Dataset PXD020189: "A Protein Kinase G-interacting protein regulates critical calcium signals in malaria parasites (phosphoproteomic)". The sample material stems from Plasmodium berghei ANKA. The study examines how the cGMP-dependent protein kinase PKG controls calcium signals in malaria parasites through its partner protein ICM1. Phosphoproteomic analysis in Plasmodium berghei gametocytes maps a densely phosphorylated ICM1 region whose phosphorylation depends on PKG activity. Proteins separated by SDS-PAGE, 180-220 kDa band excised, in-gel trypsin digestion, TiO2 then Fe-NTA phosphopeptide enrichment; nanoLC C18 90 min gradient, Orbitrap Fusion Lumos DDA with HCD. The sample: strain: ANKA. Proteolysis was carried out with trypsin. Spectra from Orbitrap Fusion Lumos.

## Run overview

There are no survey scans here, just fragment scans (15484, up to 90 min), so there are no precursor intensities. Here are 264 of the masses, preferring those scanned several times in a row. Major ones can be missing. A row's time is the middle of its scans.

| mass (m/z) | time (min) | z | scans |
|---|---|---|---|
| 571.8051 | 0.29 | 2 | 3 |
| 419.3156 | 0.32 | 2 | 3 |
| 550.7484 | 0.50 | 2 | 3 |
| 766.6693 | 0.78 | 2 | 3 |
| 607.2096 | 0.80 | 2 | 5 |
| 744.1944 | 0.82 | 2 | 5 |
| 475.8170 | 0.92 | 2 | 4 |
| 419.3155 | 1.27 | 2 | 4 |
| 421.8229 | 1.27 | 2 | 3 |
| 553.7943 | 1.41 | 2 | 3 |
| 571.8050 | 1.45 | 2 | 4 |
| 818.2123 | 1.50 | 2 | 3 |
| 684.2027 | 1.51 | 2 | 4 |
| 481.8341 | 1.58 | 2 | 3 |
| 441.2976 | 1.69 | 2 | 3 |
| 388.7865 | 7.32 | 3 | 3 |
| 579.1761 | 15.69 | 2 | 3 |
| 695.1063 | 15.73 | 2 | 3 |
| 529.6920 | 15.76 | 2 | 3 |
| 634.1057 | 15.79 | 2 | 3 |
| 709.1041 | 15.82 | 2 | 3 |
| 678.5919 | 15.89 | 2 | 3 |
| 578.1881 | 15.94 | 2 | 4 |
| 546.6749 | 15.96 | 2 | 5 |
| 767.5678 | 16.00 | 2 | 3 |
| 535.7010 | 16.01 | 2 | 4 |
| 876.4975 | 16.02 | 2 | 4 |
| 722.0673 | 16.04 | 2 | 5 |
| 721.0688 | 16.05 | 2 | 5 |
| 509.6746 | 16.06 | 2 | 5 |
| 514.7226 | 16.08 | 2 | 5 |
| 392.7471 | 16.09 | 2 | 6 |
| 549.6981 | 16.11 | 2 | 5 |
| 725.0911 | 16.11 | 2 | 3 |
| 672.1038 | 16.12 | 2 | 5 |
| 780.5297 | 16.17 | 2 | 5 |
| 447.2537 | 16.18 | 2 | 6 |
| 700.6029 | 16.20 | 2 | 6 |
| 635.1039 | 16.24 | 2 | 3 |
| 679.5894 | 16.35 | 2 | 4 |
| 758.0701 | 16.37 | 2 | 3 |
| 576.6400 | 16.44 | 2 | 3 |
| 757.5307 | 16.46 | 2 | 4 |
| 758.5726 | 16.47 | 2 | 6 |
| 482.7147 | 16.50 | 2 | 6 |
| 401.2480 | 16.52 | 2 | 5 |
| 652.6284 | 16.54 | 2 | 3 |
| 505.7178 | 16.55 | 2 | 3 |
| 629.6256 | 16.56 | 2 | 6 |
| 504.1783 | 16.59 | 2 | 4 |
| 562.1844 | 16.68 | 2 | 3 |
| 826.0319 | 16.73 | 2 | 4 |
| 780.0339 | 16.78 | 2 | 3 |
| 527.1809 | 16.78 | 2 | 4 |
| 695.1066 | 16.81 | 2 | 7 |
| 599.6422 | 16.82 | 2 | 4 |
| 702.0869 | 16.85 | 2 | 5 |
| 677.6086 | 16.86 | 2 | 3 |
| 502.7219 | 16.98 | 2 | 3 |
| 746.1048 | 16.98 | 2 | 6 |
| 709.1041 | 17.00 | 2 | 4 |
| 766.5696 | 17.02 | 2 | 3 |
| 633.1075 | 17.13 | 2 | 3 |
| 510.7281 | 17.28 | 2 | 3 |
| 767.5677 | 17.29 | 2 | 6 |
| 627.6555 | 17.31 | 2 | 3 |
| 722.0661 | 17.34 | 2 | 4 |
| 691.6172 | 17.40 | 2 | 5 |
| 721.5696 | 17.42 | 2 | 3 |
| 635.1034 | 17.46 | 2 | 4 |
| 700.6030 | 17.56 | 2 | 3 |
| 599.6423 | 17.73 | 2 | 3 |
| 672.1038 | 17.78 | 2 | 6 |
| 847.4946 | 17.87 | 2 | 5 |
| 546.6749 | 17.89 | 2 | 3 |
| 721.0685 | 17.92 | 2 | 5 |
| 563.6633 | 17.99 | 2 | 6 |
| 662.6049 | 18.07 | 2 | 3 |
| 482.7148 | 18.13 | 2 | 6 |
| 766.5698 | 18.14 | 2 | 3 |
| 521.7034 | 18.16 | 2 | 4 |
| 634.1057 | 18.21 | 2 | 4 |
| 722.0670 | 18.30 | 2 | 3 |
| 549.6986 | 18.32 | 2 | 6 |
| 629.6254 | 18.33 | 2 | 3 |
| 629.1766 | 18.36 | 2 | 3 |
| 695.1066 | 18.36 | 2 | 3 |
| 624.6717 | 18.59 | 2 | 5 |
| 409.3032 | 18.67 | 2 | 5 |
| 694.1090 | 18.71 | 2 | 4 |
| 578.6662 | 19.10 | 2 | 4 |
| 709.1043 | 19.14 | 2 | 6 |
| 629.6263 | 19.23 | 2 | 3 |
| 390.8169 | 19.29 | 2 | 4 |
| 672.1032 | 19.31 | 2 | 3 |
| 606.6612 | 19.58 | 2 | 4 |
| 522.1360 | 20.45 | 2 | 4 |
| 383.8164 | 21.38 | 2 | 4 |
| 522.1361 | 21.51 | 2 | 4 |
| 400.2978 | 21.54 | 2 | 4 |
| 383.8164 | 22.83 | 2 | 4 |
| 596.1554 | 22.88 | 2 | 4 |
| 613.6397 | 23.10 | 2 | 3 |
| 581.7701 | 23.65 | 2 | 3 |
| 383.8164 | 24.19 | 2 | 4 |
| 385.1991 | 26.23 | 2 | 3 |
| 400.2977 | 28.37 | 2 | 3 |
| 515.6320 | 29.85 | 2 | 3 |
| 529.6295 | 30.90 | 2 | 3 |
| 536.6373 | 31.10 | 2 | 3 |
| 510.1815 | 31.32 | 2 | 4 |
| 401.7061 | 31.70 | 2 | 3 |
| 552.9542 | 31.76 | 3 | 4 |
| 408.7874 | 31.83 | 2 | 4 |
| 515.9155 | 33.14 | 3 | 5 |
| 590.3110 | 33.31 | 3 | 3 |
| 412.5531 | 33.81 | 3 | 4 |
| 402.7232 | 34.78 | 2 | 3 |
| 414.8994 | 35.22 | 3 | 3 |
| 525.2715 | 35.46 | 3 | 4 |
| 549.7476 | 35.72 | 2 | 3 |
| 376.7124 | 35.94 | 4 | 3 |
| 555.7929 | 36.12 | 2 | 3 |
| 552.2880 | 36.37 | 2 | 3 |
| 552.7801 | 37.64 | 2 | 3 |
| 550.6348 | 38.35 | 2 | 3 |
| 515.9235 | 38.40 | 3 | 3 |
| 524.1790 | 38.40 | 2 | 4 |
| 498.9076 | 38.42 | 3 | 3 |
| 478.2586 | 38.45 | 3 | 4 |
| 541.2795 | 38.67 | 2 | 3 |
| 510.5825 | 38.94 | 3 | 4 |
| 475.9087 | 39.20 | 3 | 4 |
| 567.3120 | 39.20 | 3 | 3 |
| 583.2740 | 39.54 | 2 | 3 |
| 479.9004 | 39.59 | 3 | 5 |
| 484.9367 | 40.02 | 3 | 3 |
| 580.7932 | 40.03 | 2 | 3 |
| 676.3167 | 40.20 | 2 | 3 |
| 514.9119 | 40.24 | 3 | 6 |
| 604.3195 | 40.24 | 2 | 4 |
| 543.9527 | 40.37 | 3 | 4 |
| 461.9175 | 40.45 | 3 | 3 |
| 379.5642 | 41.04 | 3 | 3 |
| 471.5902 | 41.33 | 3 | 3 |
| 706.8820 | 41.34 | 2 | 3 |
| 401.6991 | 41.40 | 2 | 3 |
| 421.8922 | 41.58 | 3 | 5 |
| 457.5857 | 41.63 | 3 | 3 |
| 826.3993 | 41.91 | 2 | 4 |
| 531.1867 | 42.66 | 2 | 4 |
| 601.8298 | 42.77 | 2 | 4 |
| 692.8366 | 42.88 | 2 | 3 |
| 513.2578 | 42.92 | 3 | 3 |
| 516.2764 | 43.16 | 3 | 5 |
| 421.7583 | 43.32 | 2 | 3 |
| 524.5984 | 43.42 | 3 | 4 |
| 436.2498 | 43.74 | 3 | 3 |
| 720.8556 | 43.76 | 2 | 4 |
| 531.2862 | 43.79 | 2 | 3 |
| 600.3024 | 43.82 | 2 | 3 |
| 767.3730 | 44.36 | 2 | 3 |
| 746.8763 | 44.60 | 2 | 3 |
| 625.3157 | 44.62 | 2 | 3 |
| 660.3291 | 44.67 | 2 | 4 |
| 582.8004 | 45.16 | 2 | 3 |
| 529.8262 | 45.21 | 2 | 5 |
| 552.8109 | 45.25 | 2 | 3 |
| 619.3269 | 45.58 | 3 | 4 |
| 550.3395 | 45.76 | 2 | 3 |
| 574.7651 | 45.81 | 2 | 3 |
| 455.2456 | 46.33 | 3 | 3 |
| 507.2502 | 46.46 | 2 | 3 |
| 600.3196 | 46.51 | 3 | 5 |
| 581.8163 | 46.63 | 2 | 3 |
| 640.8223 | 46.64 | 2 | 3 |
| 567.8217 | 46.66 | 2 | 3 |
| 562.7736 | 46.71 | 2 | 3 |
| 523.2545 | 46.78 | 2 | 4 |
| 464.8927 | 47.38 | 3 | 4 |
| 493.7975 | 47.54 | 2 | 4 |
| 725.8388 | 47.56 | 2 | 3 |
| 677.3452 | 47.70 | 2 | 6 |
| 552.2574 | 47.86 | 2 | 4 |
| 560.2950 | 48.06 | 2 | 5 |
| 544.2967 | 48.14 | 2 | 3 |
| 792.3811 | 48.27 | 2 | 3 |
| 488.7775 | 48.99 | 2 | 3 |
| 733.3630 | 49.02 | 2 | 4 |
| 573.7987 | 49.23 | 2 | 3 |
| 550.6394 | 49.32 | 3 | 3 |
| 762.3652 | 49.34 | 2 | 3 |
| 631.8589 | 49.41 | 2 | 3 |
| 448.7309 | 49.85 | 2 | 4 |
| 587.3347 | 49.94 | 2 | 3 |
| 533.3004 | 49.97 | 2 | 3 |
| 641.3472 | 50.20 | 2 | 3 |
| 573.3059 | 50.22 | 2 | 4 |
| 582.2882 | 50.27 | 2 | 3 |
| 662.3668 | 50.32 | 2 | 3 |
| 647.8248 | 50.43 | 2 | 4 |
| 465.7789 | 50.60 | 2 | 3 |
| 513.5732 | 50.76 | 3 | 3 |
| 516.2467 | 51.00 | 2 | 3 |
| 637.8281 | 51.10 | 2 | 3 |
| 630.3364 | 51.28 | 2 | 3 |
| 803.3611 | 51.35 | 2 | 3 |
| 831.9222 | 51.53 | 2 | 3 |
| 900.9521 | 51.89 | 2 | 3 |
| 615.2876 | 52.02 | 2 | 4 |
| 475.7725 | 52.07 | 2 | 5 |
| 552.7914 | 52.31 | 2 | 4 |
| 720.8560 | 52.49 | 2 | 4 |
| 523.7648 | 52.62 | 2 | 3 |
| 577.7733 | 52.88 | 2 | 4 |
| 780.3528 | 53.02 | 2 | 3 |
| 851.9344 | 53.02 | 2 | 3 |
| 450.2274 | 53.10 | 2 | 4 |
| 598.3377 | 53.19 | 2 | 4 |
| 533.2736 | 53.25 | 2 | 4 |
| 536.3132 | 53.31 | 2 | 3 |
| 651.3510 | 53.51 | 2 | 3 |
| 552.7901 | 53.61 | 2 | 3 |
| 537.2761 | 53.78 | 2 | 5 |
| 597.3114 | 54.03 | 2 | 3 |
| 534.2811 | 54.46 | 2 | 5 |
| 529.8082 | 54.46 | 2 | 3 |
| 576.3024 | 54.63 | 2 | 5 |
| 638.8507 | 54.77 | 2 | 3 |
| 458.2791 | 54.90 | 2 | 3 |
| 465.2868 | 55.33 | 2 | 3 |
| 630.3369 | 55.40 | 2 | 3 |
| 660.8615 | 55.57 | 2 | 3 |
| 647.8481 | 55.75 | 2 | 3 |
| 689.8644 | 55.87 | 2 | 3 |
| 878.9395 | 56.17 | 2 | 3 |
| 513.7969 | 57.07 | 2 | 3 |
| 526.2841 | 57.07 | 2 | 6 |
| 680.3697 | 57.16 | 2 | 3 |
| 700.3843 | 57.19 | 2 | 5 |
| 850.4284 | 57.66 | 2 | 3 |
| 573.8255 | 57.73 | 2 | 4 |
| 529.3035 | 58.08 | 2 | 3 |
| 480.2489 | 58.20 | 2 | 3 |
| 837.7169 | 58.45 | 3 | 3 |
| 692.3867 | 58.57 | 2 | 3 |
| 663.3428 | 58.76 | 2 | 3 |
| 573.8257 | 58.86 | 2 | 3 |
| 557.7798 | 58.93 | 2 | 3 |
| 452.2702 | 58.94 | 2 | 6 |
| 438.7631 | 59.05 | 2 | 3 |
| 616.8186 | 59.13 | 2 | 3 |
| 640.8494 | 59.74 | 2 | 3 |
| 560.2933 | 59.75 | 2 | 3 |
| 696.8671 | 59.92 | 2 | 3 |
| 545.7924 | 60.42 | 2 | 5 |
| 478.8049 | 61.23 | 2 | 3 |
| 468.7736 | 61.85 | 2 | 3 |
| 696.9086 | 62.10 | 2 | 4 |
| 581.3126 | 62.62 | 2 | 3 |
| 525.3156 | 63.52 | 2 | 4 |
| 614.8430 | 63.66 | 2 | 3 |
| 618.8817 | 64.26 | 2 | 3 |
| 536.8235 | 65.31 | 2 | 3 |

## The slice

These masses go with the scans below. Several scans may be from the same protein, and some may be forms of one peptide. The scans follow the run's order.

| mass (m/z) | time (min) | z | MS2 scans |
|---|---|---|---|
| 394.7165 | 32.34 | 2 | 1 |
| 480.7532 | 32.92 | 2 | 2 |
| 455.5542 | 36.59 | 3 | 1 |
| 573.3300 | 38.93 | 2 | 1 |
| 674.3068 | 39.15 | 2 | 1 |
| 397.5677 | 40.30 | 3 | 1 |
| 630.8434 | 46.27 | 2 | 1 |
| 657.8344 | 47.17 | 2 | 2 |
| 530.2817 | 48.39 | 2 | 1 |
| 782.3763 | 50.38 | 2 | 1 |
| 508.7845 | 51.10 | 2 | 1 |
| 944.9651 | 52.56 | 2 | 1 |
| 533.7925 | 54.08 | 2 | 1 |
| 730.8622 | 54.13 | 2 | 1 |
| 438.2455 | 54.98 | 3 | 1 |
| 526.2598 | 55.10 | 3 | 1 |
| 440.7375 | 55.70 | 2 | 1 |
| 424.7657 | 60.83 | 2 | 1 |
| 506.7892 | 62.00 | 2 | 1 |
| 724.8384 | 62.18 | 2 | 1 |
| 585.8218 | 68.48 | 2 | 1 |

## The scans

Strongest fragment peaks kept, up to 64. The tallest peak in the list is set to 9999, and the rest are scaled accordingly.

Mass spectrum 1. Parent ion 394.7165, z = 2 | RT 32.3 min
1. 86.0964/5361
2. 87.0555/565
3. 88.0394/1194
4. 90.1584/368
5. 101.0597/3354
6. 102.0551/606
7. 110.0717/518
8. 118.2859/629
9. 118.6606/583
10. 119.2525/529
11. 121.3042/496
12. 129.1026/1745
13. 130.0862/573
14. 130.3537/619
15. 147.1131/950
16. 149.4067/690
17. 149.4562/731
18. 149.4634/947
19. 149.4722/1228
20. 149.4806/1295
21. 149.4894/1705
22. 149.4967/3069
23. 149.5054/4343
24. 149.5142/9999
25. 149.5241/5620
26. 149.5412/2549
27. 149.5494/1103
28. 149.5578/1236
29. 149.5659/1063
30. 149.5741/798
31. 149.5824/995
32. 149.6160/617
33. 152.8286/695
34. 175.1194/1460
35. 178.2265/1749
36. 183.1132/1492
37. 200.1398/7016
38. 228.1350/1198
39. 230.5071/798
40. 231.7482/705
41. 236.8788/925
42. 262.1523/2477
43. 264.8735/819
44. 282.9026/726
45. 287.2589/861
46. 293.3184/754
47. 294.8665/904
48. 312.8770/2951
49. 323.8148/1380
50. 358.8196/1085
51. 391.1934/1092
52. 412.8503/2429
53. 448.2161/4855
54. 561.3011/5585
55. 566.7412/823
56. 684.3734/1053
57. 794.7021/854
ID: NLIGESR
Probability: 85%
Alternatives: anything else (15%)
Protein: Nucleoporin NUP221 (PBANKA_0416300, A0A509AG40)
Peak annotations: {"y1": 175.1194, "y2": 262.1523, "y3": 391.1934, "y4": 448.2161, "y5": 561.3011, "b2": 228.1350, "a1": 87.0555, "a2": 200.1398, "imm. L/I": 86.0964, "imm. E": 102.0551}

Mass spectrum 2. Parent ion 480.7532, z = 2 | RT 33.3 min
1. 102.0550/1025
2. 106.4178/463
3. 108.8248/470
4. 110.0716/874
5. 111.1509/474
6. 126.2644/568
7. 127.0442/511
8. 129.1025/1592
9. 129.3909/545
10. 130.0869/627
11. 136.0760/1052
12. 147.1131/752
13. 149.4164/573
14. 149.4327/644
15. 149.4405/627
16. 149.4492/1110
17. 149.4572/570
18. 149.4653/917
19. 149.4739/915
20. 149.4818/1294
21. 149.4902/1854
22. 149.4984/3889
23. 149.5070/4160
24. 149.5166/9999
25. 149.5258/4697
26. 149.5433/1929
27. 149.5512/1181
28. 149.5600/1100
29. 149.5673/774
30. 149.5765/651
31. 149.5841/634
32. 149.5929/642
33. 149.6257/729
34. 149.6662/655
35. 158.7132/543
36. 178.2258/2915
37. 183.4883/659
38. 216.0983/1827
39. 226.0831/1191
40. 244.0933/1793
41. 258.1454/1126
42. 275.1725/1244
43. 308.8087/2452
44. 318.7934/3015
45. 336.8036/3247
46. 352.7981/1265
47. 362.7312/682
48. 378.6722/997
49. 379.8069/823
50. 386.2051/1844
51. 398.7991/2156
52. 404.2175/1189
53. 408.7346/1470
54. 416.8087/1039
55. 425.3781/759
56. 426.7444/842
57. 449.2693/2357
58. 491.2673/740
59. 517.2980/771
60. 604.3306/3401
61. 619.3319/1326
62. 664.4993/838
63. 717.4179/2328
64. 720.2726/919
ID: NEISIEQK
Probability: 99%
Protein: Osmiophilic body protein G377 (PBANKA_1463000, A0A509B231)
Peak annotations: {"y1": 147.1131, "y2": 275.1725, "y3": 404.2175, "y4": 517.2980, "y5": 604.3306, "y6": 717.4179, "b2": 244.0933, "y1-H2O": 129.1025, "y1-NH3": 130.0869, "y2-NH3": 258.1454, "y3-H2O": 386.2051, "b2-H2O": 226.0831, "a2": 216.0983, "imm. E": 102.0550}

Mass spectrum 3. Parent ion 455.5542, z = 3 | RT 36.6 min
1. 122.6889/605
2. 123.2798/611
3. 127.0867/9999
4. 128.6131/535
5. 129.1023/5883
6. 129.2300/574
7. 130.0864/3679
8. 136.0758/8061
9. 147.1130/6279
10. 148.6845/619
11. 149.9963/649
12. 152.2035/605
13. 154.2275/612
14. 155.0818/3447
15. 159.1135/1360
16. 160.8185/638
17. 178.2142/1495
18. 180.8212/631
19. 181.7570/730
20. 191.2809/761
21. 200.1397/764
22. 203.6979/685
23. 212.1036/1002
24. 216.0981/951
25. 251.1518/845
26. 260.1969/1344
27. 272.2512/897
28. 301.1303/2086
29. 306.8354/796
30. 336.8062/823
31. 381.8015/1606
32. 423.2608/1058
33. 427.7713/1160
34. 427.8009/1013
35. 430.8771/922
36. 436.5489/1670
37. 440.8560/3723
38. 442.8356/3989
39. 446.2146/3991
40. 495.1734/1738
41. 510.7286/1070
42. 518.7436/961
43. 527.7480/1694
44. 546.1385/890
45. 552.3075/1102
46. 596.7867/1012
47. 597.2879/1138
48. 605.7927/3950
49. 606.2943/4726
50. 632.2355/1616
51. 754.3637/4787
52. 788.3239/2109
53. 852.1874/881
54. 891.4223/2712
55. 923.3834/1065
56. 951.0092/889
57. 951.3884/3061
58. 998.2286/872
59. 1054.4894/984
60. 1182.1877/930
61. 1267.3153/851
ID: GPGVYHSDEYIK
Probability: 99%
Protein: Osmiophilic body protein G377 (PBANKA_1463000, A0A509B231)
Peak annotations: {"y1": 147.1130, "y2": 260.1969, "y3": 423.2608, "y4": 552.3075, "y6": 754.3637, "y7": 891.4223, "y7++": 446.2146, "y8": 1054.4894, "y8++": 527.7480, "y10++": 605.7927, "y11+++": 436.5489, "b2": 155.0818, "b3": 212.1036, "y1-H2O": 129.1023, "y1-NH3": 130.0864, "y8-H2O++": 518.7436, "y10-H2O++": 596.7867, "a2": 127.0867, "YH internal": 301.1303, "SDEY internal": 495.1734, "imm. Y": 136.0758, "y10-H2O++ isotope": 597.2879, "y10++ isotope": 606.2943}

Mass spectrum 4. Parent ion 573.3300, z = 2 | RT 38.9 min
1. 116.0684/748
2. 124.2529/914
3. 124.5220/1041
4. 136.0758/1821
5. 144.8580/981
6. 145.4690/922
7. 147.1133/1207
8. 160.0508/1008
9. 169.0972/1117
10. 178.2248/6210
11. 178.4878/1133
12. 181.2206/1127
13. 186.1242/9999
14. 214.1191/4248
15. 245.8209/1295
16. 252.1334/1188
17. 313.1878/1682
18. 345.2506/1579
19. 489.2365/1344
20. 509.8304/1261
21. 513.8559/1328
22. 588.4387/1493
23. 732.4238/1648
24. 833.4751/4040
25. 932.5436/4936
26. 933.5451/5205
ID: NVVTSNSVVVK
Probability: 99%
Protein: Kinesin-like protein KIN-8B (PBANKA_0202700, A0A509AB64)
Peak annotations: {"y1": 147.1133, "y3": 345.2506, "y7": 732.4238, "y8": 833.4751, "y9": 932.5436, "b2": 214.1191, "b3": 313.1878, "a2": 186.1242, "y9 isotope": 933.5451}

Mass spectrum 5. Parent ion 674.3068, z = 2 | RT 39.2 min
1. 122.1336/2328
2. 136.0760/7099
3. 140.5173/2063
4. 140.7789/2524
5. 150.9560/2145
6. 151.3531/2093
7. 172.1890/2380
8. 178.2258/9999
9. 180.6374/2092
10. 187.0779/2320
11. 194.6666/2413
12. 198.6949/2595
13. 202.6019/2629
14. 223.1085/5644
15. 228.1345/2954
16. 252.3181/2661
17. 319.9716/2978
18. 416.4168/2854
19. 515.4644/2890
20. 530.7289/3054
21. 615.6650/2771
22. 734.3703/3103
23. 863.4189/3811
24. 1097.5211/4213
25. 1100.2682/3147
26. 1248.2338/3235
ID: YSSFESDVQASK
Probability: 90%
Protein: Kinesin-like protein KIN-8B (PBANKA_0202700, A0A509AB64)
Peak annotations: {"y7": 734.3703, "y8": 863.4189, "y10": 1097.5211, "a2": 223.1085, "imm. Y": 136.0760}

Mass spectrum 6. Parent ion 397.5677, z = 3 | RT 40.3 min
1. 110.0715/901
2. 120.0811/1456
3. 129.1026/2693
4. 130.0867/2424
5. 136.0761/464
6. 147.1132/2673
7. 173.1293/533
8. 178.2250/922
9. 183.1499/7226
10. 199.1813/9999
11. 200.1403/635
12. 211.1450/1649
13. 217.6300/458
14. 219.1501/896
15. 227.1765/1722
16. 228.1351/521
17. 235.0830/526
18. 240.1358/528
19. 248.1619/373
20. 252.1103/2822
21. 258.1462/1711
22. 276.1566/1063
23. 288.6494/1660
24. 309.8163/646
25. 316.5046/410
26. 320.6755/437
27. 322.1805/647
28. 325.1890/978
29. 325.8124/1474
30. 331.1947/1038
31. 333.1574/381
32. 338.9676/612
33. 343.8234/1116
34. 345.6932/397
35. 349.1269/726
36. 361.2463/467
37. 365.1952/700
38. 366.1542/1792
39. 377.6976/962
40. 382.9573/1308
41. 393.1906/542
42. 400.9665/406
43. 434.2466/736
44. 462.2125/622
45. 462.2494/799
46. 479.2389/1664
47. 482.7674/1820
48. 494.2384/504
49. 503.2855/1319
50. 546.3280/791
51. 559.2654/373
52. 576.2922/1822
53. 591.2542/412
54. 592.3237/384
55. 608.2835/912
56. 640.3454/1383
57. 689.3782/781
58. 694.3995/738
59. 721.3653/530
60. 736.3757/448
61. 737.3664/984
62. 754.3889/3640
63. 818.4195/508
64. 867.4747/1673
ID: LLPINHNIEK
Probability: 99%
Protein: Osmiophilic body protein G377 (PBANKA_1463000, A0A509B231)
Peak annotations: {"y1": 147.1132, "y2": 276.1566, "y4": 503.2855, "y5": 640.3454, "y5++": 320.6755, "y6": 754.3889, "y6++": 377.6976, "y7": 867.4747, "y8++": 482.7674, "y8+++": 322.1805, "b2": 227.1765, "y1-H2O": 129.1026, "y1-NH3": 130.0867, "y2-H2O": 258.1462, "y6-H2O": 736.3757, "y6-NH3": 737.3664, "a2": 199.1813, "LP-CO internal": 183.1499, "IN-CO internal": 200.1403, "LP internal": 211.1450, "IN internal": 228.1351, "NH internal": 252.1103, "PIN internal": 325.1890, "INH internal": 365.1952, "NHN internal": 366.1542, "PINH internal": 462.2494, "INHN internal": 479.2389, "HNIE internal": 494.2384, "PINHN internal": 576.2922, "PINHNI internal": 689.3782, "imm. H": 110.0715}

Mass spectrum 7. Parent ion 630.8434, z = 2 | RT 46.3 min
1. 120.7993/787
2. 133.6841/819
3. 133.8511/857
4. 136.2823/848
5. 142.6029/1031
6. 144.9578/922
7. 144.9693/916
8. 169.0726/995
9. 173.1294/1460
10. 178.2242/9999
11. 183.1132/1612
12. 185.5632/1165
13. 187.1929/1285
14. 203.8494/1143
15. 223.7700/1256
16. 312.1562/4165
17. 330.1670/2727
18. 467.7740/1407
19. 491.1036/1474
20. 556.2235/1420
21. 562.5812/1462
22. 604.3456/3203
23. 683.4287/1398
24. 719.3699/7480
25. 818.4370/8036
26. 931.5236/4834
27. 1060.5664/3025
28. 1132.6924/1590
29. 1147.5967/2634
ID: ISELVDQSTIR
Probability: 99%
Protein: Nucleoporin NUP221 (PBANKA_0416300, A0A509AG40)
Peak annotations: {"y5": 604.3456, "y6": 719.3699, "y7": 818.4370, "y8": 931.5236, "y9": 1060.5664, "y10": 1147.5967, "b3": 330.1670, "b2-H2O": 183.1132, "b3-H2O": 312.1562, "a2": 173.1294}

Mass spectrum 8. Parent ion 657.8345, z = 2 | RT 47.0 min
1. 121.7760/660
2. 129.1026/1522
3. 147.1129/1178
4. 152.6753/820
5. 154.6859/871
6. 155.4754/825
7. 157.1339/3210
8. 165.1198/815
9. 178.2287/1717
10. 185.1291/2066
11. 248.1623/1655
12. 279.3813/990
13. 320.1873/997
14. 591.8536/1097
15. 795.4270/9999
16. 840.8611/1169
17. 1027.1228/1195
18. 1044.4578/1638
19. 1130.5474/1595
ID: ALSTM(ox)PSSYLTK
Probability: 90%
Protein: Osmiophilic body protein G377 (PBANKA_1463000, A0A509B231)
Peak annotations: {"y1": 147.1129, "y2": 248.1623, "y7": 795.4270, "y10": 1130.5474, "b2": 185.1291, "y1-H2O": 129.1026, "a2": 157.1339}

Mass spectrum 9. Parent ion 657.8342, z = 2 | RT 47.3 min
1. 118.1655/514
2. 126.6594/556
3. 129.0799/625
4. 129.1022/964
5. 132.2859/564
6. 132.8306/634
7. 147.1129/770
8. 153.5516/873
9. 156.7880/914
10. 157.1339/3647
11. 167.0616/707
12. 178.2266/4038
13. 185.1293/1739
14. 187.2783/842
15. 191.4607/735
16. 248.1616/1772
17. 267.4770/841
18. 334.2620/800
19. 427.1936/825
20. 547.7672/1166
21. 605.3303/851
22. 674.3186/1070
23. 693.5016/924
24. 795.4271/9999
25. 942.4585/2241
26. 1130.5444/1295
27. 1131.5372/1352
Same precursor as scan 8 and at about the same time. Recurring here: that scan's b2, y1, y2, y7 and y10.
ID: ALSTM(ox)PSSYLTK
Probability: 90%
Protein: Osmiophilic body protein G377 (PBANKA_1463000, A0A509B231)
Peak annotations: {"y1": 147.1129, "y2": 248.1616, "y7": 795.4271, "y8": 942.4585, "y10": 1130.5444, "b2": 185.1293, "y1-H2O": 129.1022, "a2": 157.1339}

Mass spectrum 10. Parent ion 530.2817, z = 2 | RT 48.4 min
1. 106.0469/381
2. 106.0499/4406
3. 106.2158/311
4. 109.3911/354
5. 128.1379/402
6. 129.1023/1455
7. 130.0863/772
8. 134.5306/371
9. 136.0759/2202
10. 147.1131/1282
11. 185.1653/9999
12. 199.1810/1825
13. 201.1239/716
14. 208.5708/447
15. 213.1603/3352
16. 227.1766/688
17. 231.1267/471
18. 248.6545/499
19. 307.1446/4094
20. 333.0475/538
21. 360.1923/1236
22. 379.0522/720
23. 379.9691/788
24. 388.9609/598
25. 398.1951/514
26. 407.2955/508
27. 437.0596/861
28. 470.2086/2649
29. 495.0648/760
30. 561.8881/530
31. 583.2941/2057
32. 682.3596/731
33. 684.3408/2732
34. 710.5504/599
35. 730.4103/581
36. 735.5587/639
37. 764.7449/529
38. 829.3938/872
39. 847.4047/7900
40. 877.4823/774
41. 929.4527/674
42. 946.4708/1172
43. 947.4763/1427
ID: IVYTLYC(cam)K
Probability: 99%
Protein: Osmiophilic body protein G377 (PBANKA_1463000, A0A509B231)
Peak annotations: {"y1": 147.1131, "y2": 307.1446, "y3": 470.2086, "y4": 583.2941, "y5": 684.3408, "y6": 847.4047, "y7": 946.4708, "b2": 213.1603, "y1-H2O": 129.1023, "y1-NH3": 130.0863, "y6-H2O": 829.3938, "y7-NH3": 929.4527, "a2": 185.1653, "imm. Y": 136.0759}

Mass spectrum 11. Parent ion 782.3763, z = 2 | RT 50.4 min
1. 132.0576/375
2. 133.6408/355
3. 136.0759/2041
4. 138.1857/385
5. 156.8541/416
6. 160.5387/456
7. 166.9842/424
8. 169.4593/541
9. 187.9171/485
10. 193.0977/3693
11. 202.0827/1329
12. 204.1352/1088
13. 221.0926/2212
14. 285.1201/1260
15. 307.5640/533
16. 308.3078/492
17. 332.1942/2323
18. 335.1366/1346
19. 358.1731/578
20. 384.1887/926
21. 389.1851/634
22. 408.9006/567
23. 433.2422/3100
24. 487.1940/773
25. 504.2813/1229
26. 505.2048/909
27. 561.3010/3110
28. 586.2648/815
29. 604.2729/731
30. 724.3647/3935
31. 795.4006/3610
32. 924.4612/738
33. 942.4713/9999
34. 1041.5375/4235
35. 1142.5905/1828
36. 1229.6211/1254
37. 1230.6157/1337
ID: GYNSTVFAYGATGAGK
Probability: 99%
Protein: Kinesin-like protein KIN-8B (PBANKA_0202700, A0A509AB64)
Peak annotations: {"y2": 204.1352, "y4": 332.1942, "y5": 433.2422, "y6": 504.2813, "y7": 561.3010, "y8": 724.3647, "y9": 795.4006, "y10": 942.4713, "y11": 1041.5375, "y12": 1142.5905, "y13": 1229.6211, "b2": 221.0926, "b3": 335.1366, "y10-H2O": 924.4612, "b5-H2O": 505.2048, "b6-H2O": 604.2729, "a2": 193.0977, "NS internal": 202.0827, "imm. Y": 136.0759, "y13 isotope": 1230.6157}

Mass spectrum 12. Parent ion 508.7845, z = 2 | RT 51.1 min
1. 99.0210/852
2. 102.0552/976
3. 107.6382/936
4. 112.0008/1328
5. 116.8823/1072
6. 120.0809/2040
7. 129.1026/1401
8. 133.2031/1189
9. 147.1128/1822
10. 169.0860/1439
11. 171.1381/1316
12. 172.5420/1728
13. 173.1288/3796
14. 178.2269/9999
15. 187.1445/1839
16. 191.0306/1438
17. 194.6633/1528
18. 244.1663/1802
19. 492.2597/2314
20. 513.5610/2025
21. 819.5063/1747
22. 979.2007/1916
ID: unknown

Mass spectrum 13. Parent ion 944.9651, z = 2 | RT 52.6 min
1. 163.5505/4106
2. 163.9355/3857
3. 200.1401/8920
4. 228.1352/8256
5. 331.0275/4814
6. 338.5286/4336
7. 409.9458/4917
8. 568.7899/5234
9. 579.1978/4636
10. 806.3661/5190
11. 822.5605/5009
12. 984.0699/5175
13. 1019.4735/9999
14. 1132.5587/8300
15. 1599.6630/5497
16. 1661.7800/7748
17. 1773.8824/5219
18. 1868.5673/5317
ID: NIEGTELLNVNNSETNK
Probability: 90%
Protein: Kinesin-like protein KIN-8B (PBANKA_0202700, A0A509AB64)
Peak annotations: {"y7": 806.3661, "y9": 1019.4735, "y10": 1132.5587, "y15": 1661.7800, "b2": 228.1352, "a2": 200.1401}

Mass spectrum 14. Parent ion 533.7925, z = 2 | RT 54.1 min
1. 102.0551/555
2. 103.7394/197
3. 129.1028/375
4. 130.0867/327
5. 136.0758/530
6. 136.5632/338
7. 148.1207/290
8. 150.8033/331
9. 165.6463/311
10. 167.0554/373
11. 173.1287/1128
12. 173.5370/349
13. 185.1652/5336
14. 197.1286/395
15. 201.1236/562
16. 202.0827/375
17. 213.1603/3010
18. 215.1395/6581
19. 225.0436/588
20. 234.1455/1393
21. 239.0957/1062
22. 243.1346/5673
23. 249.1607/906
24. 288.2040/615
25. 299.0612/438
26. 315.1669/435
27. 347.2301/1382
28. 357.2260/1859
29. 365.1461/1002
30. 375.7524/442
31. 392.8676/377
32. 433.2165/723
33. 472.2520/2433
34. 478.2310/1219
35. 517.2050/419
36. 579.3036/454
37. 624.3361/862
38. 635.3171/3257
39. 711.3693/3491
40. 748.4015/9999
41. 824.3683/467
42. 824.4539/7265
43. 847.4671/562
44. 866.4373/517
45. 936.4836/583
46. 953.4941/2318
ID: LEISNYLSK
Probability: 99%
Protein: Nucleoporin NUP221 (PBANKA_0416300, A0A509AG40)
Peak annotations: {"y2": 234.1455, "y3": 347.2301, "y5": 624.3361, "y6": 711.3693, "y7": 824.4539, "y8": 953.4941, "b2": 243.1346, "y1-H2O": 129.1028, "y1-NH3": 130.0867, "a2": 215.1395, "IS-CO internal": 173.1287, "IS internal": 201.1236, "SN internal": 202.0827, "ISN internal": 315.1669, "SNY internal": 365.1461, "ISNY internal": 478.2310, "imm. E": 102.0551, "imm. Y": 136.0758}

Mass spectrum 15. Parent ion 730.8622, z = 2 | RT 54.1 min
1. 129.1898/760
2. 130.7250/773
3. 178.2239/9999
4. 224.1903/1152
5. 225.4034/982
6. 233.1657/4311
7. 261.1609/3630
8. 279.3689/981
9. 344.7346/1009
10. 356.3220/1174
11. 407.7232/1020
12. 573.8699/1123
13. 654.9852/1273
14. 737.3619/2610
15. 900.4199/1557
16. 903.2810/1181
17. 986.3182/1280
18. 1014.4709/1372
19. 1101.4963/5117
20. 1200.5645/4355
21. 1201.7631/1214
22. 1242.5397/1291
ID: IFVSNYGDNIYR
Probability: 90%
Protein: Kinesin-like protein KIN-8B (PBANKA_0202700, A0A509AB64)
Peak annotations: {"y6": 737.3619, "y7": 900.4199, "y8": 1014.4709, "y9": 1101.4963, "y10": 1200.5645, "b2": 261.1609, "a2": 233.1657}

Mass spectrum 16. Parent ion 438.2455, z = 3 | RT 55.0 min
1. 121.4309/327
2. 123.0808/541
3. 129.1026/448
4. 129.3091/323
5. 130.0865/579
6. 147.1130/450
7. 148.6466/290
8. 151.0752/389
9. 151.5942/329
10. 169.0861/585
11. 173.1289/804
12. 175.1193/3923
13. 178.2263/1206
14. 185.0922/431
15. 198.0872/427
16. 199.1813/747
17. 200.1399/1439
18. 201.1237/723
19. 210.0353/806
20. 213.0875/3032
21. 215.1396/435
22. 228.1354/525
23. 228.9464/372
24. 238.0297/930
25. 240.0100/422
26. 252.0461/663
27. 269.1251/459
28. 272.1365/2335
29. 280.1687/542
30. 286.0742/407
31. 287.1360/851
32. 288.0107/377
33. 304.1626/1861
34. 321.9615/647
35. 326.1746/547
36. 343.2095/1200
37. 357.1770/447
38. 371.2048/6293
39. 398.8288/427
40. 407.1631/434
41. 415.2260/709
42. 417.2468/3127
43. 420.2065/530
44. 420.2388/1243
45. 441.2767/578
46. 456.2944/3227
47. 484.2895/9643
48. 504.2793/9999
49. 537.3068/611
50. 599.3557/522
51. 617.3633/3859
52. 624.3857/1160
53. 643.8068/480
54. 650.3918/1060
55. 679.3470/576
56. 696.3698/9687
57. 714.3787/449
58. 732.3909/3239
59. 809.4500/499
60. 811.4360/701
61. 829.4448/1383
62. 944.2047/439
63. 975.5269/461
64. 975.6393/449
ID: RDVLPDLSLER
Probability: 99%
Protein: Kinesin-like protein KIN-8B (PBANKA_0202700, A0A509AB64)
Peak annotations: {"y1": 175.1193, "y2": 304.1626, "y3": 417.2468, "y4": 504.2793, "y5": 617.3633, "y6": 732.3909, "y7": 829.4448, "y7++": 415.2260, "b2": 272.1365, "b3": 371.2048, "b4": 484.2895, "b6": 696.3698, "b7": 809.4500, "y2-NH3": 287.1360, "y5-H2O": 599.3557, "y6-H2O": 714.3787, "y7-H2O": 811.4360, "b6-NH3": 679.3470, "a3": 343.2095, "a4": 456.2944, "LS-CO internal": 173.1289, "PD-CO internal": 185.0922, "LS internal": 201.1237, "PD internal": 213.0875, "LPD internal": 326.1746}

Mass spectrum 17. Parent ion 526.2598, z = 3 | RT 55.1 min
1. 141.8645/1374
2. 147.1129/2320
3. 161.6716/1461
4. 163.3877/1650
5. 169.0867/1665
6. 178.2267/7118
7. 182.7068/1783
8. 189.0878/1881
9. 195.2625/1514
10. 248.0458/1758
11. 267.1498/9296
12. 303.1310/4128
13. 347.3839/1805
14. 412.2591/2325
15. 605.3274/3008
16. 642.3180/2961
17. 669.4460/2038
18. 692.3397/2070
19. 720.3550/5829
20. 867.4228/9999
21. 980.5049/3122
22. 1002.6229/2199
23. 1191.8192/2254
ID: FFTSNIFDNDTKK
Probability: 90%
Protein: Osmiophilic body protein G377 (PBANKA_1463000, A0A509B231)
Peak annotations: {"y1": 147.1129, "y5": 605.3274, "y6": 720.3550, "y7": 867.4228, "y8": 980.5049, "b6-H2O": 692.3397, "a2": 267.1498, "TS internal": 189.0878, "TSN internal": 303.1310}

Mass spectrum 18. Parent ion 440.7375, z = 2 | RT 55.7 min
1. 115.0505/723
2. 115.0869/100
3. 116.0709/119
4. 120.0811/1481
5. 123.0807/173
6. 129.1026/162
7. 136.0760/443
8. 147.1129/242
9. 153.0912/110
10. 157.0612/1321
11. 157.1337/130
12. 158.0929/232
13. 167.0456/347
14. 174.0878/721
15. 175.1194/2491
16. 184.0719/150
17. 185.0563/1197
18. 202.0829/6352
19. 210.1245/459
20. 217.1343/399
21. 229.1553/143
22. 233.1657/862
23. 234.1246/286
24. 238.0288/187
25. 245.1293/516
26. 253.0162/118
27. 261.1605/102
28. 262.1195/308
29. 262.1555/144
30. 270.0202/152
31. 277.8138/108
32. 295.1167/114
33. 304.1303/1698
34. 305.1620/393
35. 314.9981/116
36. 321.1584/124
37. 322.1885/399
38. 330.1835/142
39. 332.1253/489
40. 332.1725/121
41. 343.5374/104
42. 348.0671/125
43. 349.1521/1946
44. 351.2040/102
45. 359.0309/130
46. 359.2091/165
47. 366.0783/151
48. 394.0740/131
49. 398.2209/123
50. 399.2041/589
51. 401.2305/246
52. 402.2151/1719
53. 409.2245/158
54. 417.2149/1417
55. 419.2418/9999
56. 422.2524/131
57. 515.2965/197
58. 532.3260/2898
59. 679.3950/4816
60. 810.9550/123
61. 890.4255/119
ID: SNFIPFR
Probability: 99%
Protein: Kinesin-like protein KIN-8B (PBANKA_0202700, A0A509AB64)
Peak annotations: {"y1": 175.1194, "y2": 322.1885, "y3": 419.2418, "y4": 532.3260, "y5": 679.3950, "b2": 202.0829, "b3": 349.1521, "y1-NH3": 158.0929, "y2-NH3": 305.1620, "y3-H2O": 401.2305, "y3-NH3": 402.2151, "y4-NH3": 515.2965, "b2-H2O": 184.0719, "b2-NH3": 185.0563, "b3-NH3": 332.1253, "a2": 174.0878, "a3": 321.1584, "PF-CO internal": 217.1343, "FI-CO internal": 233.1657, "NF-CO internal": 234.1246, "PF internal": 245.1293, "FI internal": 261.1605, "NF internal": 262.1195, "imm. F": 120.0811}

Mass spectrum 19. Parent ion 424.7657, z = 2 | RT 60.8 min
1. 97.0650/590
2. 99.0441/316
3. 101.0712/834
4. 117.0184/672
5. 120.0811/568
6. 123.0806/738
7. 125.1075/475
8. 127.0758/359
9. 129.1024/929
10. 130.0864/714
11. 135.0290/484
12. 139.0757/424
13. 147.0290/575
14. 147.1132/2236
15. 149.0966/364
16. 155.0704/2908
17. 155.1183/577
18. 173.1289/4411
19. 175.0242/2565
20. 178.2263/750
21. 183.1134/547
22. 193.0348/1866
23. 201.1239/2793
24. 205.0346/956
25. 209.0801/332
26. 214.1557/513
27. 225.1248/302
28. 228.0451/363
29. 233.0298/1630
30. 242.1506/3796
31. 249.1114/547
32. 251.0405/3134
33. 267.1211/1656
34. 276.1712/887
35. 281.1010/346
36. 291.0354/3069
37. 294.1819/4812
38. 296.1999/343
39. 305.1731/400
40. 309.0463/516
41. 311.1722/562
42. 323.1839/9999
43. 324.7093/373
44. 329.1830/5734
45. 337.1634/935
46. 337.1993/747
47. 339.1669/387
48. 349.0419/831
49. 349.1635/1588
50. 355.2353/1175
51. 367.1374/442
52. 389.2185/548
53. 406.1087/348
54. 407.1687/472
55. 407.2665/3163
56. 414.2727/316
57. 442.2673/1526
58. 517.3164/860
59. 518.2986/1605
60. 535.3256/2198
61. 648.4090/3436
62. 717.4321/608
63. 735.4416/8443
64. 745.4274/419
ID: LSIQIFK
Probability: 95%
Protein: Osmiophilic body protein G377 (PBANKA_1463000, A0A509B231)
Peak annotations: {"y1": 147.1132, "y2": 294.1819, "y3": 407.2665, "y4": 535.3256, "y5": 648.4090, "y5++": 324.7093, "y6": 735.4416, "b2": 201.1239, "b4": 442.2673, "y1-H2O": 129.1024, "y1-NH3": 130.0864, "y2-H2O": 276.1712, "y4-H2O": 517.3164, "y4-NH3": 518.2986, "y6-H2O": 717.4321, "b2-H2O": 183.1134, "b3-H2O": 296.1999, "a2": 173.1289, "a4": 414.2727, "SIQ-H2O internal": 311.1722, "SIQ internal": 329.1830, "IQI internal": 355.2353, "QIF internal": 389.2185, "imm. Q": 101.0712, "imm. F": 120.0811}

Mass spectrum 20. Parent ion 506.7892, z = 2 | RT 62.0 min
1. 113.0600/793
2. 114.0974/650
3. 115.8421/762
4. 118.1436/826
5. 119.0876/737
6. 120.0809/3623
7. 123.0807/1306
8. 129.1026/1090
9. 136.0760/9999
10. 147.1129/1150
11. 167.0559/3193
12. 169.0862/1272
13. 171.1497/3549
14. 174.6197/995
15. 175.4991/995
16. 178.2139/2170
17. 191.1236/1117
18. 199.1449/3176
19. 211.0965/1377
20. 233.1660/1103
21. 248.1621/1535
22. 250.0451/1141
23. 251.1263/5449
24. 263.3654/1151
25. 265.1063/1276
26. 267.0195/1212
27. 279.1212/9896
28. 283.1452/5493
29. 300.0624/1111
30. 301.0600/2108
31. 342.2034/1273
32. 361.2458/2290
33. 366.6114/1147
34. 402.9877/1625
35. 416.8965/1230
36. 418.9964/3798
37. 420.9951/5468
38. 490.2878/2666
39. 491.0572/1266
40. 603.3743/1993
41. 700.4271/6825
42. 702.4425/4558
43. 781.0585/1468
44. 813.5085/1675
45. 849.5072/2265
ID: YFVLEITK
Probability: 99%
Protein: Osmiophilic body protein G377 (PBANKA_1463000, A0A509B231)
Peak annotations: {"y1": 147.1129, "y2": 248.1621, "y3": 361.2458, "y4": 490.2878, "y5": 603.3743, "y6": 702.4425, "y7": 849.5072, "y1-H2O": 129.1026, "a2": 283.1452, "VLE internal": 342.2034, "imm. F": 120.0809, "imm. Y": 136.0760}

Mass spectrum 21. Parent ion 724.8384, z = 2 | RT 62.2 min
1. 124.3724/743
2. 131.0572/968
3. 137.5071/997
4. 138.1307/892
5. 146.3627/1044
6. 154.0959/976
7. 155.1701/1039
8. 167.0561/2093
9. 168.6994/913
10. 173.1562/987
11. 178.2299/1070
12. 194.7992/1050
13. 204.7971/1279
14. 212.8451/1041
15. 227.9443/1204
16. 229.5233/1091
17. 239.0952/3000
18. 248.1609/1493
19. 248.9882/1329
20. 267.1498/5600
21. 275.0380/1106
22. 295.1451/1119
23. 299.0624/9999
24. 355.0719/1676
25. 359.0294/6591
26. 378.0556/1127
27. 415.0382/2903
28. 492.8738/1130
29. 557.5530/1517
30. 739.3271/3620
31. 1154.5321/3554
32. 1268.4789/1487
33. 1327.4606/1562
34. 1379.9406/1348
ID: FFTSNIFDNDTK
Probability: 90%
Protein: Osmiophilic body protein G377 (PBANKA_1463000, A0A509B231)
Peak annotations: {"y2": 248.1609, "y6": 739.3271, "y10": 1154.5321, "b2": 295.1451, "a2": 267.1498}

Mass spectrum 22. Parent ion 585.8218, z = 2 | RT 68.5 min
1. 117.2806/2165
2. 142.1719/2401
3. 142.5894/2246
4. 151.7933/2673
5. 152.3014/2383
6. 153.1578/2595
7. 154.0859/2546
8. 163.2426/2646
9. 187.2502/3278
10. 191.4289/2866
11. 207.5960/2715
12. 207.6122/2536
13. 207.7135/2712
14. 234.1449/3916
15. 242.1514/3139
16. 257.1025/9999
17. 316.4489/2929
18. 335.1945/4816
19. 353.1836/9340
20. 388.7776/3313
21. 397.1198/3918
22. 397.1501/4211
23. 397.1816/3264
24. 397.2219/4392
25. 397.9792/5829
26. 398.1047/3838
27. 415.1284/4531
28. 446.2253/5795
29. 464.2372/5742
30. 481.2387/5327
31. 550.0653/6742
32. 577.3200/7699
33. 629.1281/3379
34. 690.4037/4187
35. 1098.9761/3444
ID: (pyro)-QLQQLIETSK
Probability: 99%
Protein: Kinesin-like protein KIN-8B (PBANKA_0202700, A0A509AB64)
Peak annotations: {"y2": 234.1449, "y3": 335.1945, "y4": 464.2372, "y5": 577.3200, "y6": 690.4037, "b3": 353.1836, "b4": 481.2387, "y4-H2O": 446.2253}

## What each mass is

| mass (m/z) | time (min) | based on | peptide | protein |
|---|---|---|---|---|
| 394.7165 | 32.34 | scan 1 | NLIGESR | Nucleoporin NUP221 (A0A509AG40) |
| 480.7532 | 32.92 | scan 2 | NEISIEQK | Osmiophilic body protein G377 (A0A509B231) |
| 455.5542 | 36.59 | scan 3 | GPGVYHSDEYIK | Osmiophilic body protein G377 (A0A509B231) |
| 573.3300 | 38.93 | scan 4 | NVVTSNSVVVK | Kinesin-like protein KIN-8B (A0A509AB64) |
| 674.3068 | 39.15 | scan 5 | YSSFESDVQASK | Kinesin-like protein KIN-8B (A0A509AB64) |
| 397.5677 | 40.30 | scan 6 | LLPINHNIEK | Osmiophilic body protein G377 (A0A509B231) |
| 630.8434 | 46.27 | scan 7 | ISELVDQSTIR | Nucleoporin NUP221 (A0A509AG40) |
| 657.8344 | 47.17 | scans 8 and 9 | ALSTM(ox)PSSYLTK | Osmiophilic body protein G377 (A0A509B231) |
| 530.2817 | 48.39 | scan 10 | IVYTLYC(cam)K | Osmiophilic body protein G377 (A0A509B231) |
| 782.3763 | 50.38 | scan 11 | GYNSTVFAYGATGAGK | Kinesin-like protein KIN-8B (A0A509AB64) |
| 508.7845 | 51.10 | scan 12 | unknown | - |
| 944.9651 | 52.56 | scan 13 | NIEGTELLNVNNSETNK | Kinesin-like protein KIN-8B (A0A509AB64) |
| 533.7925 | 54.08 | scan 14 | LEISNYLSK | Nucleoporin NUP221 (A0A509AG40) |
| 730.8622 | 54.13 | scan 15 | IFVSNYGDNIYR | Kinesin-like protein KIN-8B (A0A509AB64) |
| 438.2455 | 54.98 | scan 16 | RDVLPDLSLER | Kinesin-like protein KIN-8B (A0A509AB64) |
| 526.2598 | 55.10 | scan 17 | FFTSNIFDNDTKK | Osmiophilic body protein G377 (A0A509B231) |
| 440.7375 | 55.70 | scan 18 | SNFIPFR | Kinesin-like protein KIN-8B (A0A509AB64) |
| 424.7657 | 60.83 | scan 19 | LSIQIFK | Osmiophilic body protein G377 (A0A509B231) |
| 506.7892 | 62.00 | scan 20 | YFVLEITK | Osmiophilic body protein G377 (A0A509B231) |
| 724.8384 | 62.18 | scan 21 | FFTSNIFDNDTK | Osmiophilic body protein G377 (A0A509B231) |
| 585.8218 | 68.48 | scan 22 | (pyro)-QLQQLIETSK | Kinesin-like protein KIN-8B (A0A509AB64) |

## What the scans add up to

- Scans 1, 7 and 14: 3 peptides of Nucleoporin NUP221 (PBANKA_0416300, A0A509AG40). These scans cover residues 803-809, 1144-1152 and 1965-1975 of its 2004 residues.
- Scans 2, 3, 6, 8, 9, 10, 17, 19, 20 and 21: 9 peptides of Osmiophilic body protein G377 (PBANKA_1463000, A0A509B231). These scans cover residues 1935-1947, 1994-2001, 2075-2086, 2300-2307, 2347-2356, 2359-2365, 2368-2375 and 2381-2392 of its 2606 residues.
- Scans 4, 5, 11, 13, 15, 16, 18 and 22: 8 peptides of Kinesin-like protein KIN-8B (PBANKA_0202700, A0A509AB64). These scans cover residues 37-48, 192-203, 487-503, 632-642, 863-878, 1065-1071, 1120-1130 and 1439-1448 of its 1460 residues.